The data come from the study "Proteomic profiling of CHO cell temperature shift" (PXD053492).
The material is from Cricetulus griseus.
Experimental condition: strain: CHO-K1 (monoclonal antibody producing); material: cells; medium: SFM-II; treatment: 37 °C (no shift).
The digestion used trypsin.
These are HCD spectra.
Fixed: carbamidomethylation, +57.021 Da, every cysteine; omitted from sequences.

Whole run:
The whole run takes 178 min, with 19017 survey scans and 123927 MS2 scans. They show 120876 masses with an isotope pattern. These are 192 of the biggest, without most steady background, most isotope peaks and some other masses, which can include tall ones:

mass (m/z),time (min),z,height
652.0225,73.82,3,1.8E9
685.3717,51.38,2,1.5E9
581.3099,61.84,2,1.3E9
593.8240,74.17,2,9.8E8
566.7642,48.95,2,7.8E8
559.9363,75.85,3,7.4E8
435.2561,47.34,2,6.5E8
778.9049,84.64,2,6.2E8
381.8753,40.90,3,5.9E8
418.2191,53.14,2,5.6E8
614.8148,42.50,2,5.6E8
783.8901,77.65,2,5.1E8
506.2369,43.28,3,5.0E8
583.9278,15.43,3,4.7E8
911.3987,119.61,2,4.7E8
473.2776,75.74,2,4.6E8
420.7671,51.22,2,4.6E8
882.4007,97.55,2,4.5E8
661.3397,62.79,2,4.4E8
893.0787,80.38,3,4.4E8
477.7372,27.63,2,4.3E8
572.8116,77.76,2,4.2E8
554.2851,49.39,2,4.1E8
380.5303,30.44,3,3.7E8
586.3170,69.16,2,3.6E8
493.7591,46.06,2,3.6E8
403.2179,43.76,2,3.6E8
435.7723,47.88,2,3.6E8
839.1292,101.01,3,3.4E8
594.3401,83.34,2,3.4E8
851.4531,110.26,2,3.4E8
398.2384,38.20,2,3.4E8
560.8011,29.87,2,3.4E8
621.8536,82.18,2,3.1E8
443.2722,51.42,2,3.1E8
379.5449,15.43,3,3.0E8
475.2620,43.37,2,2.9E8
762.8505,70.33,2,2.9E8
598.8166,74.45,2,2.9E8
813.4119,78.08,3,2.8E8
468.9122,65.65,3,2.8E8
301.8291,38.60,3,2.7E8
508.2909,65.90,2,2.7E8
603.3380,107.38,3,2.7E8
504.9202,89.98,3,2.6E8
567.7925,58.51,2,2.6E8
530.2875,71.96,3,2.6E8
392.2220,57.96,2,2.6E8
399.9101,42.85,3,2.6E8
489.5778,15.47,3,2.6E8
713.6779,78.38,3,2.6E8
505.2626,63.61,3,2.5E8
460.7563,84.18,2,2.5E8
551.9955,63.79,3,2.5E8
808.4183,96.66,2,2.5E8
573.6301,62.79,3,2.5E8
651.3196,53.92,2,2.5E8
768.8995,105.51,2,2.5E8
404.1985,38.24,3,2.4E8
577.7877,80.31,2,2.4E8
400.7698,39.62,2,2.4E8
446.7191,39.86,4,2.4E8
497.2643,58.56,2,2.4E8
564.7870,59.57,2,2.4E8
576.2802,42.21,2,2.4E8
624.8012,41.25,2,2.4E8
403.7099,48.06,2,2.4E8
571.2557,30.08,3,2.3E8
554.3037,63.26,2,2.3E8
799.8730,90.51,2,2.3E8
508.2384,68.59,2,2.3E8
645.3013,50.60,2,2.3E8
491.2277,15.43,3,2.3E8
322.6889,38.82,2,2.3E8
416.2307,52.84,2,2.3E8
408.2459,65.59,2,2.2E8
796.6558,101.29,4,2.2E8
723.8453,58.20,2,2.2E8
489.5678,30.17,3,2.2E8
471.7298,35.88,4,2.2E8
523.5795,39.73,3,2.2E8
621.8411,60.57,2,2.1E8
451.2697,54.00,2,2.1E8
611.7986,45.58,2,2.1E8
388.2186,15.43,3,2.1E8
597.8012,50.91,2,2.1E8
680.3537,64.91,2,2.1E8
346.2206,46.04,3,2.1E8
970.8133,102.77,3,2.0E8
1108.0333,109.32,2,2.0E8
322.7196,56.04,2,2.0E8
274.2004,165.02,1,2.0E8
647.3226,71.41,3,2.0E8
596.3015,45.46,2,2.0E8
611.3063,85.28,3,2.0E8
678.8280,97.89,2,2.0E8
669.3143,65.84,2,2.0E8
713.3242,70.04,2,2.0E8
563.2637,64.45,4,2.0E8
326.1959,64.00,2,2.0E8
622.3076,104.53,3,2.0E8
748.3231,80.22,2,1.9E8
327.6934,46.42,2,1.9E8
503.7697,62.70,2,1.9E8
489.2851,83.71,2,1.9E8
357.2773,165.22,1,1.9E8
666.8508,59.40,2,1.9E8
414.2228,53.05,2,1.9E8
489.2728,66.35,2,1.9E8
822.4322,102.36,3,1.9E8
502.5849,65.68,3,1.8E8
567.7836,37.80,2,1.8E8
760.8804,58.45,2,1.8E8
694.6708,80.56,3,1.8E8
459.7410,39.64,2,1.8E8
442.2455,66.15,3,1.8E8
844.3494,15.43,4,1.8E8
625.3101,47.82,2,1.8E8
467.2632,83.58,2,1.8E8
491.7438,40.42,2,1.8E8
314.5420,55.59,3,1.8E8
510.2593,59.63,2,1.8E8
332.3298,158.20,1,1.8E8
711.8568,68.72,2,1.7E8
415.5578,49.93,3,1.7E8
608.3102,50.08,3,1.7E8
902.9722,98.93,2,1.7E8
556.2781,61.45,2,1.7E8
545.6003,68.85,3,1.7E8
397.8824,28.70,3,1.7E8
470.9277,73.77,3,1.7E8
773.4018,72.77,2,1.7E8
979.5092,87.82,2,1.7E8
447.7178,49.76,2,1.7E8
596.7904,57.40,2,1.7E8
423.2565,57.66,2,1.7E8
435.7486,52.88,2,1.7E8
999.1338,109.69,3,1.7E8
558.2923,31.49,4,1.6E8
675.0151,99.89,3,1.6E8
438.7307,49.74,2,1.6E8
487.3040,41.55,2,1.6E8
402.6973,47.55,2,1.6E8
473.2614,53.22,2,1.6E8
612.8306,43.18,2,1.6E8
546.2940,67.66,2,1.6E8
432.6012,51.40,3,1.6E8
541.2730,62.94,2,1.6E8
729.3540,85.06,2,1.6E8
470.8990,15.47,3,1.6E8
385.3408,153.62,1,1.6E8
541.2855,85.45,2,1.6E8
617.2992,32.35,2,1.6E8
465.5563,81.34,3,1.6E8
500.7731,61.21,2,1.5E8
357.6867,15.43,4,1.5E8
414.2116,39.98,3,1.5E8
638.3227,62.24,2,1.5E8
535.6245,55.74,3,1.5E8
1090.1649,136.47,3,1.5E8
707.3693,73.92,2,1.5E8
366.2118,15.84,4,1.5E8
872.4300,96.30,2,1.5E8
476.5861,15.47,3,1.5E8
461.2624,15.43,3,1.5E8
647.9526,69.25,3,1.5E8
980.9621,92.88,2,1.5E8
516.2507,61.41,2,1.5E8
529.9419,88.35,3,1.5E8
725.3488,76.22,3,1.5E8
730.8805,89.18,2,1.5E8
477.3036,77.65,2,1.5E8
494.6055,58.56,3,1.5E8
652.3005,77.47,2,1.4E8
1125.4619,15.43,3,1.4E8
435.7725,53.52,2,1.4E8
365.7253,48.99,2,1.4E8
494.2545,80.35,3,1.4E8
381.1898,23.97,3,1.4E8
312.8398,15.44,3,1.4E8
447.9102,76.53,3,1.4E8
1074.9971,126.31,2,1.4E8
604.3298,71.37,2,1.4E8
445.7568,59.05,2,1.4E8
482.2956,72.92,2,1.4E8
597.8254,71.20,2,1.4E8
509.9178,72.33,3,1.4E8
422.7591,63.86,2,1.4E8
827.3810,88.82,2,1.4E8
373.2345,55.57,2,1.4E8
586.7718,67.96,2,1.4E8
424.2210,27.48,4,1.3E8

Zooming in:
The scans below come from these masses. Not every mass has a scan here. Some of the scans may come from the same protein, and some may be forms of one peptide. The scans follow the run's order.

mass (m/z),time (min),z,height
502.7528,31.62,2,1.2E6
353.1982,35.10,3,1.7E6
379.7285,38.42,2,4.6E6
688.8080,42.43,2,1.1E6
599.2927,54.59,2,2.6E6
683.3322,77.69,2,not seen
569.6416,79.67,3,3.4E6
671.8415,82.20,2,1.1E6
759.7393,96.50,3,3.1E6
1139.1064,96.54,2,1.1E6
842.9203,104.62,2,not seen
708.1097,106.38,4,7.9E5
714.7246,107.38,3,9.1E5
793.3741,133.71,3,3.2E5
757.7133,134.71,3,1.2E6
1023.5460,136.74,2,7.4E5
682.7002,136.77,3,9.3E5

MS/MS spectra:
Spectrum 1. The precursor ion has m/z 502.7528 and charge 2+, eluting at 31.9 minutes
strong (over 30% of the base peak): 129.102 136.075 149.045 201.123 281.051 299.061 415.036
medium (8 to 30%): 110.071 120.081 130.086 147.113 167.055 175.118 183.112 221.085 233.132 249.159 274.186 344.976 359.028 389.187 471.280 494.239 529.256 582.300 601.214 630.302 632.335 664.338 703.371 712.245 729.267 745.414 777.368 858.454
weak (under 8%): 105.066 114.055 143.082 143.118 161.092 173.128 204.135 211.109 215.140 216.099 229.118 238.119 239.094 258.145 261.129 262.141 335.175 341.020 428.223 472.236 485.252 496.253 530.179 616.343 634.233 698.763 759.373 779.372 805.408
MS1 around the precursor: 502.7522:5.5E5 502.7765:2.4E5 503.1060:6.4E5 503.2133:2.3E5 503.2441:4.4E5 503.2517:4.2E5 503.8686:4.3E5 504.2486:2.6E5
Best hit: [+42.0106]-ASTSNNLQK, probability 0.90
From: vesicle-fusing ATPase (Vps4b, A0A8C2MFM1)
Ion assignments: y1 = 147.113; y5 = 616.343; y6 = 703.371; b1 = 114.055; y1-H2O = 129.102; y1-NH3 = 130.086; y2-NH3 = 258.145; prec-NH3++ = 494.239

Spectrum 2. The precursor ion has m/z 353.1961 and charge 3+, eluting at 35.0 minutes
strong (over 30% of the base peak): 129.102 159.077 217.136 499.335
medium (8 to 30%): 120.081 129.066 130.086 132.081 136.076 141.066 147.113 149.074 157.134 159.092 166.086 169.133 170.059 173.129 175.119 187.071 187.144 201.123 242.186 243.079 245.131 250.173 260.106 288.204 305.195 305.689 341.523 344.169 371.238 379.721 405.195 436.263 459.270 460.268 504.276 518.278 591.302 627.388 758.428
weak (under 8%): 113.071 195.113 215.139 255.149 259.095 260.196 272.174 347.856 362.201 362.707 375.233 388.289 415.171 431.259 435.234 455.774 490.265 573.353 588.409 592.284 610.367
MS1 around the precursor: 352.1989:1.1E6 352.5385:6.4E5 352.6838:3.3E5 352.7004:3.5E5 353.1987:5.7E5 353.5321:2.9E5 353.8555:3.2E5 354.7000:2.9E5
Best hit: DALMQPVRK, probability 0.99
From: vesicle-fusing ATPase (Vps4b, A0A8C2MFM1)
Ion assignments: y1 = 147.113; y4 = 499.335; y4++ = 250.173; y5 = 627.388; y6 = 758.428; y6++ = 379.721; y7++ = 436.263; b2 = 187.071; y1-H2O = 129.102; y1-NH3 = 130.086; y5-NH3 = 610.367; y5-NH3++ = 305.689; a2 = 159.077

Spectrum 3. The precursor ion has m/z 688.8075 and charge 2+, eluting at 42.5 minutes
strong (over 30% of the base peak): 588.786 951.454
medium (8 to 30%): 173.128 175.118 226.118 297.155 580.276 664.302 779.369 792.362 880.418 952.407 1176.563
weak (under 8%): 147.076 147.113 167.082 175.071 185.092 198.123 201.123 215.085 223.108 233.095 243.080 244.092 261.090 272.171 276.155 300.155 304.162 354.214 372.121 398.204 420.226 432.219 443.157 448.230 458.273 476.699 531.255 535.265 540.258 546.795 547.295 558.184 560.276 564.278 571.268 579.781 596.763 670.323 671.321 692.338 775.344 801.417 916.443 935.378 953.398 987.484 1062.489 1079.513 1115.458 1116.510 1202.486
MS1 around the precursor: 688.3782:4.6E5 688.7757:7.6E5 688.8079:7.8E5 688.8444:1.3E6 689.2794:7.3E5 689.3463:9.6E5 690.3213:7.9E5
Best hit: EMEADLQQQER, probability 0.90
From: Kinetochore protein Spc24 (Spc24, A0A9J7JNN2)
Ion assignments: y1 = 175.118; y2 = 304.162; y3 = 432.219; y4 = 560.276; y6 = 801.417; y7 = 916.443; y8 = 987.484; y9 = 1116.510; b2 = 261.090; b10 = 1202.486; y5-H2O = 670.323; b2-H2O = 243.080; b3-H2O = 372.121; b4-H2O = 443.157; b5-H2O = 558.184; a2 = 233.095
Looks chimeric with: SLPQATSQGSCLK, 2+, precursor 688.84. Ions: y1 = 147.113; b2 = 201.123; y3 = 420.226; y5 = 564.278; y6 = 692.338; y7 = 779.369; y8 = 880.418; y9 = 951.454; y10 = 1079.513; y11 = 1176.563

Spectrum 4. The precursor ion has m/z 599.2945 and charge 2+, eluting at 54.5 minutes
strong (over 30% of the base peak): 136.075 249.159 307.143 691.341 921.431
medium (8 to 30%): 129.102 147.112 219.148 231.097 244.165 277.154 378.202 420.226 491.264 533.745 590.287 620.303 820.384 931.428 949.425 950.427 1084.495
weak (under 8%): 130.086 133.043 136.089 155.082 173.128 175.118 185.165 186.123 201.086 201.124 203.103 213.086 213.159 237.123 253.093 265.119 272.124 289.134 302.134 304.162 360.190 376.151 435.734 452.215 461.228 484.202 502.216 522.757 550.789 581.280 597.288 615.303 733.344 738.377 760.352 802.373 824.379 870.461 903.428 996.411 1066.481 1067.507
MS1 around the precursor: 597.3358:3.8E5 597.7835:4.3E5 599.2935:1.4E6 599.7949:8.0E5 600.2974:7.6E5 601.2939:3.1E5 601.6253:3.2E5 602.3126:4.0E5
Best hit: LYTEAEALCK, probability 0.99
From: BRO1 domain-containing protein BROX (Brox, A0A8C2QPJ1)
Ion assignments: y1 = 147.112; y2 = 307.143; y3 = 420.226; y4 = 491.264; y5 = 620.303; y6 = 691.341; y7 = 820.384; y8 = 921.431; y9 = 1084.495; b2 = 277.154; b3 = 378.202; y1-H2O = 129.102; y1-NH3 = 130.086; y2-H2O = 289.134; y7-H2O = 802.373; y8-H2O = 903.428; y8-H2O++ = 452.215; y9-H2O = 1066.481; y9-H2O++ = 533.745; b3-H2O = 360.190; b7-H2O = 760.352; a2 = 249.159; prec-H2O++ = 590.287; internal-EA = 201.086; internal-TE-CO = 203.103; internal-TE-H2O = 213.086; internal-TE = 231.097; internal-YT-CO = 237.123; internal-YT = 265.119; internal-AEA = 272.124; internal-TEA = 302.134; immonium C(cam) = 133.043; immonium Y = 136.075

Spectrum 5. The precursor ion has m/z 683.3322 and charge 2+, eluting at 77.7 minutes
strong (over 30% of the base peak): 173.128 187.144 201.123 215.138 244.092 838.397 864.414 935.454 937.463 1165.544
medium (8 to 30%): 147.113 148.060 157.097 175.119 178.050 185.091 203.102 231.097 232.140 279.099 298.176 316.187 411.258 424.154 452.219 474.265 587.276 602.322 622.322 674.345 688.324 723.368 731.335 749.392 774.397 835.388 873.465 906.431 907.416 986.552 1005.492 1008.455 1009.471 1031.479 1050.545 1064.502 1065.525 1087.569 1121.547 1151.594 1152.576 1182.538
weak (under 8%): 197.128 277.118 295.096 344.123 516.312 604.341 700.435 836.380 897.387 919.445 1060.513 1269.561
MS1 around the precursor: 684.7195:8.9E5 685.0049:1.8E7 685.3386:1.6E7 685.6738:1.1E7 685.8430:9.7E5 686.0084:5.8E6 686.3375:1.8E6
Best hit: SLTEADFQELGR, probability 0.99
From: vesicle-fusing ATPase (Vps4b, A0A8C2MFM1)
Ion assignments: y1 = 175.119; y2 = 232.140; y4 = 474.265; y5 = 602.322; y6 = 749.392; y7 = 864.414; y8 = 935.454; y9 = 1064.502; y10 = 1165.544; b2 = 201.123; a2 = 173.128

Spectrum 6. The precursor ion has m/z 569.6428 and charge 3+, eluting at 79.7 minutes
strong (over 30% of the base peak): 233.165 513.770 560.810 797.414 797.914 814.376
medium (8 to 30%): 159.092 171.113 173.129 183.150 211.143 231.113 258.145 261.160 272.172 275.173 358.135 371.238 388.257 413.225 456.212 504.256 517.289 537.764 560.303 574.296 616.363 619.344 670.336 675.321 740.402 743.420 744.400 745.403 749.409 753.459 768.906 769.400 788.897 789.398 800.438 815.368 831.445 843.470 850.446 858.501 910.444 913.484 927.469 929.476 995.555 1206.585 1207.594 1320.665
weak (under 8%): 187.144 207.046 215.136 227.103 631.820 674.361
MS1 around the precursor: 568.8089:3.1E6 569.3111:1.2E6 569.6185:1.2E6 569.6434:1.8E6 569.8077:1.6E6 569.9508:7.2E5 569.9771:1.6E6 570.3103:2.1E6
Best hit: LGGNELQHLEVELQK, probability 0.90
From: Kinetochore protein Spc24 (Spc24, A0A9J7JNN2)
Ion assignments: y2 = 275.173; y3 = 388.257; y4 = 517.289; y5 = 616.363; y6 = 745.403; y7 = 858.501; y8 = 995.555; y12++ = 740.402; y13++ = 768.906; y14++ = 797.414; b2 = 171.113; y2-NH3 = 258.145; y11-H2O++ = 674.361; y14-NH3++ = 788.897; b10-NH3++ = 537.764; internal-GGNE = 358.135; y14-NH3++ isotope = 789.398; y14++ isotope = 797.914

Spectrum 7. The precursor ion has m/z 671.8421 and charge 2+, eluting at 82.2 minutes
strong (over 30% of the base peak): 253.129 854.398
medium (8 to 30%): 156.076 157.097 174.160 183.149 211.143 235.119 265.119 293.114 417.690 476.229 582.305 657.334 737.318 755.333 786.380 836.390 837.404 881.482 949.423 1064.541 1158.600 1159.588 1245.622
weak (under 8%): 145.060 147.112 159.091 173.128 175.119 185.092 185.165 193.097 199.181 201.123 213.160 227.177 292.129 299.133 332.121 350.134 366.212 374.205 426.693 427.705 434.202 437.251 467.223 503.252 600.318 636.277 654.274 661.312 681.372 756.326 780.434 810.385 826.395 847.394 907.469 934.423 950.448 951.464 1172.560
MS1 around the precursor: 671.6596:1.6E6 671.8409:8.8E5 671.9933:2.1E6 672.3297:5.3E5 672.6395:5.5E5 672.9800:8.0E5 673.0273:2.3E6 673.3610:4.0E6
Best hit: PSGGYTVVPFYR, probability 0.90
From: Nodal modulator 1 (LOC100752363, A0A3L7HFY2)
Ion assignments: y1 = 175.119; y4 = 582.305; y5 = 681.372; y6 = 780.434; y7 = 881.482; y10 = 1158.600; y11 = 1245.622; b2 = 185.092; b4 = 299.133; a2 = 157.097

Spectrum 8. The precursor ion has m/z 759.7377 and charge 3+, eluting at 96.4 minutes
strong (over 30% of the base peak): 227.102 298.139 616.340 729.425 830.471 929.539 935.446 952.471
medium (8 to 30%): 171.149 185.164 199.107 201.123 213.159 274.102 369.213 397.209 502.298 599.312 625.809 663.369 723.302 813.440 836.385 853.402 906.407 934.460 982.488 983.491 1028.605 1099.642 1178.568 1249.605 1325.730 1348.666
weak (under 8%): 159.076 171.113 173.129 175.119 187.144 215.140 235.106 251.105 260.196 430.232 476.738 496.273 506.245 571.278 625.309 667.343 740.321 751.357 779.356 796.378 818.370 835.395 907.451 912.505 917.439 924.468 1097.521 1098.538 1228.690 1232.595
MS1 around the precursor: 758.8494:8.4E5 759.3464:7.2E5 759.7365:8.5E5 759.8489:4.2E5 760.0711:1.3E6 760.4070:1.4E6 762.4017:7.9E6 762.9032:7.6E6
Best hit: VLNGPEGEGVPEAVVTLNNQIK, probability 0.99
From: Nodal modulator 1 (LOC100752363, A0A3L7HFY2)
Ion assignments: y2 = 260.196; y4 = 502.298; y5 = 616.340; y6 = 729.425; y7 = 830.471; y8 = 929.539; y9 = 1028.605; y10 = 1099.642; y11 = 1228.690; y12 = 1325.730; y12++ = 663.369; b2 = 213.159; b7 = 667.343; b8 = 796.378; b9 = 853.402; b10 = 952.471; b12 = 1178.568; b13 = 1249.605; b14 = 1348.666; y5-NH3 = 599.312; y7-NH3 = 813.440; y8-NH3 = 912.505; b8-NH3 = 779.356; b9-H2O = 835.395; b9-NH3 = 836.385; b10-H2O = 934.460; b10-NH3 = 935.446; a2 = 185.164; internal-AV = 171.113; internal-VT-CO = 173.129; internal-TL-CO = 187.144; internal-PE-CO = 199.107; internal-VT = 201.123; internal-TL = 215.140; internal-PE = 227.102; internal-PEA = 298.139; internal-VPEA = 397.209; internal-PEAVV = 496.273

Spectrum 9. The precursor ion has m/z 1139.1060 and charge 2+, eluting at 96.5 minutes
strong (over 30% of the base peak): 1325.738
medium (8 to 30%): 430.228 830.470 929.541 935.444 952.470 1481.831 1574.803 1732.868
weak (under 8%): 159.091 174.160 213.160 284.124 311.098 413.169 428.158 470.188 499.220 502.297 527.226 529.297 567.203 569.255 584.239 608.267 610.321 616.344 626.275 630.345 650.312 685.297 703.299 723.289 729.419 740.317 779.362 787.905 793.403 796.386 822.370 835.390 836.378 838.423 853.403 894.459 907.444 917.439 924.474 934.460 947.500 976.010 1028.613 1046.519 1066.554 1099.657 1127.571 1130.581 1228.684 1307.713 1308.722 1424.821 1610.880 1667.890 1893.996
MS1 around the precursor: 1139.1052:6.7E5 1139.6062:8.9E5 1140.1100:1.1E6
Same neutral mass as scan 8, in a different charge state and at about the same time. Shared peaks include scan 8's y5, y6, y7, y8, y9, y10, y11 and y12.
Best hit: VLNGPEGEGVPEAVVTLNNQIK, probability 0.99
From: Nodal modulator 1 (LOC100752363, A0A3L7HFY2)
Ion assignments: y4 = 502.297; y5 = 616.344; y6 = 729.419; y7 = 830.470; y8 = 929.541; y9 = 1028.613; y10 = 1099.657; y11 = 1228.684; y12 = 1325.738; y13 = 1424.821; y14 = 1481.831; y15 = 1610.880; y16 = 1667.890; y18 = 1893.996; y18++ = 947.500; y19++ = 976.010; b2 = 213.160; b6 = 610.321; b8 = 796.386; b9 = 853.403; b10 = 952.470; y12-H2O = 1307.713; y12-NH3 = 1308.722; b7-NH3 = 650.312; b8-NH3 = 779.362; b9-H2O = 835.390; b9-NH3 = 836.378; b10-H2O = 934.460; b10-NH3 = 935.444; a10 = 924.474; prec-NH3++ = 1130.581; internal-GPE = 284.124; internal-PEGE = 413.169; internal-PEGEG = 470.188; internal-PEGEGV = 569.255
Looks chimeric with: GDWSVGTPGGVQEITYTVPADK, 2+, precursor 1139.05. Ions: y4 = 430.228; y5 = 529.297; y6 = 630.345; y8 = 894.459; y15 = 1574.803; y17 = 1732.868

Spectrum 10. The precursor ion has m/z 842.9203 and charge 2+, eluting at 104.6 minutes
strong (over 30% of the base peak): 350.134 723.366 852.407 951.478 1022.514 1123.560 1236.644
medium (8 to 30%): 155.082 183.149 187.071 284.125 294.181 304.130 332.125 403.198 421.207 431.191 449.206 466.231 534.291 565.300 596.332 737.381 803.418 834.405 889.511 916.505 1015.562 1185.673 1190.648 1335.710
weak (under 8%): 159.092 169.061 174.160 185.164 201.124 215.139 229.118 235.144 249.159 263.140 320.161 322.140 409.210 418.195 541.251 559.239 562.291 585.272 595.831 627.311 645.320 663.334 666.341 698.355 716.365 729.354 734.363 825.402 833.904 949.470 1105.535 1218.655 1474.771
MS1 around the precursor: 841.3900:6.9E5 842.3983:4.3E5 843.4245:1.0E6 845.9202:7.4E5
Best hit: EGYVLTAVEGTVGDFK, probability 0.99
From: Nodal modulator 1 (LOC100752363, A0A3L7HFY2)
Ion assignments: y2 = 294.181; y3 = 409.210; y4 = 466.231; y5 = 565.300; y6 = 666.341; y7 = 723.366; y8 = 852.407; y9 = 951.478; y10 = 1022.514; y11 = 1123.560; y12 = 1236.644; y13 = 1335.710; b2 = 187.071; b3 = 350.134; b4 = 449.206; b5 = 562.291; b6 = 663.334; b7 = 734.363; y8-NH3++ = 418.195; b2-H2O = 169.061; b3-H2O = 332.125; b4-H2O = 431.191; b6-H2O = 645.320; b7-H2O = 716.365; a3 = 322.140; a4 = 421.207; a5 = 534.291; prec-NH3++ = 834.405; internal-TV = 201.124; internal-LT = 215.139; internal-VE = 229.118; internal-YV-CO = 235.144; internal-YV = 263.140; internal-GYV = 320.161

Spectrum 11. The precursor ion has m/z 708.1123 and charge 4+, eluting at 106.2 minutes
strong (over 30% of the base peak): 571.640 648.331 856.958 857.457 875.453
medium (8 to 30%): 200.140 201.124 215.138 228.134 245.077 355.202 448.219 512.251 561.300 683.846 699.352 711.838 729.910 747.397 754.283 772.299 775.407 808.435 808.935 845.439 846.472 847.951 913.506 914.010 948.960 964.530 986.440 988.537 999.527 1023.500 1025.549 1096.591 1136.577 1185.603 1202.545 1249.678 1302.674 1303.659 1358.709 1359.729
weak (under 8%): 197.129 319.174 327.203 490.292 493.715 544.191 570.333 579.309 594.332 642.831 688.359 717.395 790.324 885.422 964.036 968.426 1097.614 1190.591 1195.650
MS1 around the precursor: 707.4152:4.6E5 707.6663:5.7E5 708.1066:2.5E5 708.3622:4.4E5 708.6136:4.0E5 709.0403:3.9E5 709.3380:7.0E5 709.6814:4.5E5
Best hit: EVDEDTTITIPSAVYVAHLYHQISK, probability 0.90
From: Kinetochore protein Spc24 (Spc24, A0A9J7JNN2)
Ion assignments: y6 = 775.407; y8 = 1025.549; y9 = 1096.591; y10 = 1195.650; y11 = 1358.709; y14++ = 808.435; y15++ = 856.958; y15+++ = 571.640; y16++ = 913.506; y17++ = 964.036; b7 = 790.324; y5-H2O = 594.332; y15-H2O++ = 847.951; b7-H2O = 772.299; b9-H2O = 986.440; a2 = 201.124; y14++ isotope = 808.935; y15++ isotope = 857.457; y16++ isotope = 914.010; y17++ isotope = 964.530
Looks chimeric with: FPHPSQLDTLIQVSIESGR, 3+, precursor 708.71. Ions: y3 = 319.174; y5 = 561.300; y6 = 648.331; y7 = 747.397; y8 = 875.453; y9 = 988.537; b10 = 1136.577

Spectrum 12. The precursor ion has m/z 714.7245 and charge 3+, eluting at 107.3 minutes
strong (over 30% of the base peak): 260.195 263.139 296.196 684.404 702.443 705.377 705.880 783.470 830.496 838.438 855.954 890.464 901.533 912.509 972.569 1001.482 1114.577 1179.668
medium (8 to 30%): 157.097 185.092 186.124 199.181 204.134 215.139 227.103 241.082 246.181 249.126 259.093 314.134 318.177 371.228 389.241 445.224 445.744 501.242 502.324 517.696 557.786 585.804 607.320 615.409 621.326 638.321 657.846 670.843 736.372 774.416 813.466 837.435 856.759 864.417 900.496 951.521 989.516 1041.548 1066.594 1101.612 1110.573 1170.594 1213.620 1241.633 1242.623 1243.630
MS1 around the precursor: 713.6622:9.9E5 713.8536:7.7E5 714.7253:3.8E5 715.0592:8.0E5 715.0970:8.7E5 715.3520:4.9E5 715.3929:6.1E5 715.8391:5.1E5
Best hit: LRETLAVEEEAAQSLLELK, probability 0.99
From: Kinetochore protein Spc24 (Spc24, A0A9J7JNN2)
Ion assignments: y2 = 260.195; y3 = 389.241; y4 = 502.324; y5 = 615.409; y6 = 702.443; y7 = 830.496; y8 = 901.533; y9 = 972.569; y10 = 1101.612; b6 = 684.404; b7 = 783.470; b8 = 912.509; b9 = 1041.548; b10 = 1170.594; b10++ = 585.804; b11 = 1241.633; b11++ = 621.326; y3-H2O = 371.228; y7-NH3 = 813.466; y11-NH3 = 1213.620; y11-NH3++ = 607.320; b18-H2O++ = 989.516; internal-TL = 215.139; internal-EE-H2O = 241.082; internal-EE = 259.093

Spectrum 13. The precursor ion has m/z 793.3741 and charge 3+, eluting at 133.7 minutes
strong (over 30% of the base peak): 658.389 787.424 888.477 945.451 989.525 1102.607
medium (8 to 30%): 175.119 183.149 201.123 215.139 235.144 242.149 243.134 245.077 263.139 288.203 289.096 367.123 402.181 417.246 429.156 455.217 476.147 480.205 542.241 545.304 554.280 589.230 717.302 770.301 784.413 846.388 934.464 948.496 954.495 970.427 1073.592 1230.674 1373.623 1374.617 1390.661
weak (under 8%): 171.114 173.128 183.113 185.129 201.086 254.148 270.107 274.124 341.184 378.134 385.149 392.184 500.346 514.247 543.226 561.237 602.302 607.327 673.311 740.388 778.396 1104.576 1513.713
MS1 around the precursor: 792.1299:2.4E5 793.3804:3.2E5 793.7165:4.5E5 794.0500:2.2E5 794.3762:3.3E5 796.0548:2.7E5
Best hit: EDACLQASLCQLTTELQELR, probability 0.90
From: Kinetochore protein Spc24 (Spc24, A0A9J7JNN2)
Ion assignments: y1 = 175.119; y2 = 288.203; y3 = 417.246; y4 = 545.304; y5 = 658.389; y6 = 787.424; y7 = 888.477; y8 = 989.525; y9 = 1102.607; y10 = 1230.674; b2 = 245.077; b4 = 476.147; b5 = 589.230; y10-NH3++ = 607.327; b9-H2O = 970.427; a5 = 561.237; internal-SL-CO = 173.128; internal-SL-H2O = 183.113; internal-SL = 201.123; internal-LT = 215.139; internal-LQ = 242.149; internal-EL = 243.134; internal-CL = 274.124; internal-CQ = 289.096; internal-CLQ = 402.181

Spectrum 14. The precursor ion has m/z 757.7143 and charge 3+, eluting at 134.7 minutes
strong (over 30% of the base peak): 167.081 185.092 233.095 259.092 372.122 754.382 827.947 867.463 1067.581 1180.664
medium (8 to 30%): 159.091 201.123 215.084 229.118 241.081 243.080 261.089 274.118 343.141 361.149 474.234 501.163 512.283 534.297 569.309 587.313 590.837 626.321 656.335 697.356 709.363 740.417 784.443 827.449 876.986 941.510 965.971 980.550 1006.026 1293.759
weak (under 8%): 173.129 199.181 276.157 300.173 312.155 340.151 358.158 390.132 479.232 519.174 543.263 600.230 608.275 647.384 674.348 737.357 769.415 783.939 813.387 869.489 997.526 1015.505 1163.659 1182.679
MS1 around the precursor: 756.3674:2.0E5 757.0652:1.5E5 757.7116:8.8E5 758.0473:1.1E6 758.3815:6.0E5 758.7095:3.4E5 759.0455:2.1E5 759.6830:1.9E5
Best hit: EMEEVSSWLLSLLGANHVEK, probability 0.99
From: Kinetochore protein Spc24 (Spc24, A0A9J7JNN2)
Ion assignments: y2 = 276.157; y4 = 512.283; y5 = 626.321; y6 = 697.356; y7 = 754.382; y8 = 867.463; y9 = 980.550; y10 = 1067.581; y10++ = 534.297; y11 = 1180.664; y11++ = 590.837; y12 = 1293.759; y12++ = 647.384; y13++ = 740.417; y14++ = 783.939; y15++ = 827.449; y16++ = 876.986; y17++ = 941.510; y18++ = 1006.026; b2 = 261.089; b3 = 390.132; b4 = 519.174; y7-NH3 = 737.357; y11-NH3 = 1163.659; y18-NH3++ = 997.526; b2-H2O = 243.080; b3-H2O = 372.122; b4-H2O = 501.163; b5-H2O = 600.230; a2 = 233.095; internal-LS-CO = 173.129; internal-LS = 201.123; internal-EV = 229.118; internal-EE-H2O = 241.081; internal-EE = 259.092; internal-SW = 274.118; internal-EEV-H2O = 340.151; internal-SSW-H2O = 343.141; internal-EEV = 358.158; internal-SSW = 361.149; internal-SSWL = 474.234; immonium W = 159.091; y14++ isotope = 784.443; y15++ isotope = 827.947

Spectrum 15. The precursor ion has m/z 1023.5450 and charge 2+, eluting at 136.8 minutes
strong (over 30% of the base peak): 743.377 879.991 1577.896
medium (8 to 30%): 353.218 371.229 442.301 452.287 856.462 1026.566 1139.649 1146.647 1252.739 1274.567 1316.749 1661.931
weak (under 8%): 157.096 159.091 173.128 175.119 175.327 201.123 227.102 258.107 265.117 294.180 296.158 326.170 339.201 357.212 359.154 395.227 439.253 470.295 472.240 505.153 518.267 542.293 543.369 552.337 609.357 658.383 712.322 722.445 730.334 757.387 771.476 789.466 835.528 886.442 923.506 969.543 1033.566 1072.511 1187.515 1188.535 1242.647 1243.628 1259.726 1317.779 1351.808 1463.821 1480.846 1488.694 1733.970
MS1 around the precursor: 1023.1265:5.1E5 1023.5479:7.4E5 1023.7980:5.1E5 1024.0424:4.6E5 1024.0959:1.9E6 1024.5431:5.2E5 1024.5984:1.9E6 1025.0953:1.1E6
Best hit: AESPPTFGLLFDIDGVLVR, probability 0.99
From: Haloacid dehalogenase-like hydrolase domain-containing 5 isoform X3 (Hdhd5, A0A9J7GFF1)
Ion assignments: y1 = 175.119; y5 = 543.369; y6 = 658.383; y7 = 771.476; y9 = 1033.566; y10 = 1146.647; y11 = 1259.726; y12 = 1316.749; y13 = 1463.821; y15 = 1661.931; y16++ = 879.991; y17++ = 923.506; b7 = 730.334; b7-H2O = 712.322; internal-PPT = 296.158

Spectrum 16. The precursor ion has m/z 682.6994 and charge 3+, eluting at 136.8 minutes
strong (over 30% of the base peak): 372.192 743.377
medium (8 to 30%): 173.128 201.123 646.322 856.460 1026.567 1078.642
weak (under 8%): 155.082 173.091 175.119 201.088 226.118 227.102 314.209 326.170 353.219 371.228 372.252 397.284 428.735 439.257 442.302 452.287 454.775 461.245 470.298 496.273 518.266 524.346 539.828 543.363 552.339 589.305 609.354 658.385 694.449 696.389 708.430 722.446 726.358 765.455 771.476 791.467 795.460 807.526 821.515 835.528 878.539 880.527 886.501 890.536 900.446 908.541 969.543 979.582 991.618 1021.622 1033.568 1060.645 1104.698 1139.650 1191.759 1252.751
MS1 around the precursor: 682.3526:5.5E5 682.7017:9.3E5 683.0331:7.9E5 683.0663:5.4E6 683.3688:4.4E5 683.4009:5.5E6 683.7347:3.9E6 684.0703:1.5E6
The same neutral mass as scan 15, in a different charge state and at about the same time. Shared peaks include that scan's y1, y5, y6, y7 and y9.
Best hit: AESPPTFGLLFDIDGVLVR, probability 0.90
From: Haloacid dehalogenase-like hydrolase domain-containing 5 isoform X3 (Hdhd5, A0A9J7GFF1)
Ion assignments: y1 = 175.119; y5 = 543.363; y6 = 658.385; y7 = 771.476; y8 = 886.501; y9 = 1033.568; b2 = 201.088; b9 = 900.446; a2 = 173.091

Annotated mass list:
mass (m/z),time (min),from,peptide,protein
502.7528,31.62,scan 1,[+42.0106]-ASTSNNLQK,Vps4b
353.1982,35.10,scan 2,DALMQPVRK,Vps4b
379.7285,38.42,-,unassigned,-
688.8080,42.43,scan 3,EMEADLQQQER,Spc24
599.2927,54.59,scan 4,LYTEAEALCK,Brox
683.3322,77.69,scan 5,SLTEADFQELGR,Vps4b
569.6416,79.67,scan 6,LGGNELQHLEVELQK,Spc24
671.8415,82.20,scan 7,PSGGYTVVPFYR,Nodal modulator 1 (A0A3L7HFY2)
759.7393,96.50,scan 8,VLNGPEGEGVPEAVVTLNNQIK,Nodal modulator 1 (A0A3L7HFY2)
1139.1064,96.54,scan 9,VLNGPEGEGVPEAVVTLNNQIK,Nodal modulator 1 (A0A3L7HFY2)
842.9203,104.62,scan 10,EGYVLTAVEGTVGDFK,Nodal modulator 1 (A0A3L7HFY2)
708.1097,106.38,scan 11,EVDEDTTITIPSAVYVAHLYHQISK,Spc24
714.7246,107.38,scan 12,LRETLAVEEEAAQSLLELK,Spc24
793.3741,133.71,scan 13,EDACLQASLCQLTTELQELR,Spc24
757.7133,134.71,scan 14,EMEEVSSWLLSLLGANHVEK,Spc24
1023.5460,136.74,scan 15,AESPPTFGLLFDIDGVLVR,Hdhd5
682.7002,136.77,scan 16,AESPPTFGLLFDIDGVLVR,Hdhd5

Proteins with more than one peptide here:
- Scans 1, 2 and 5: 3 peptides of vesicle-fusing ATPase (Vps4b, A0A8C2MFM1). These scans cover residues 2-10, 320-331 and 347-355 of its 444 residues.
- Scans 3, 6, 11, 12, 13 and 14: 6 peptides of Kinetochore protein Spc24 (Spc24, A0A9J7JNN2). These scans cover residues 10-29, 56-74, 79-93 and 97-152 of its 201 residues.
- Scans 7, 8, 9 and 10: 3 peptides of Nodal modulator 1 (LOC100752363, A0A3L7HFY2). These scans cover residues 280-291, 330-351 and 851-866 of its 1217 residues.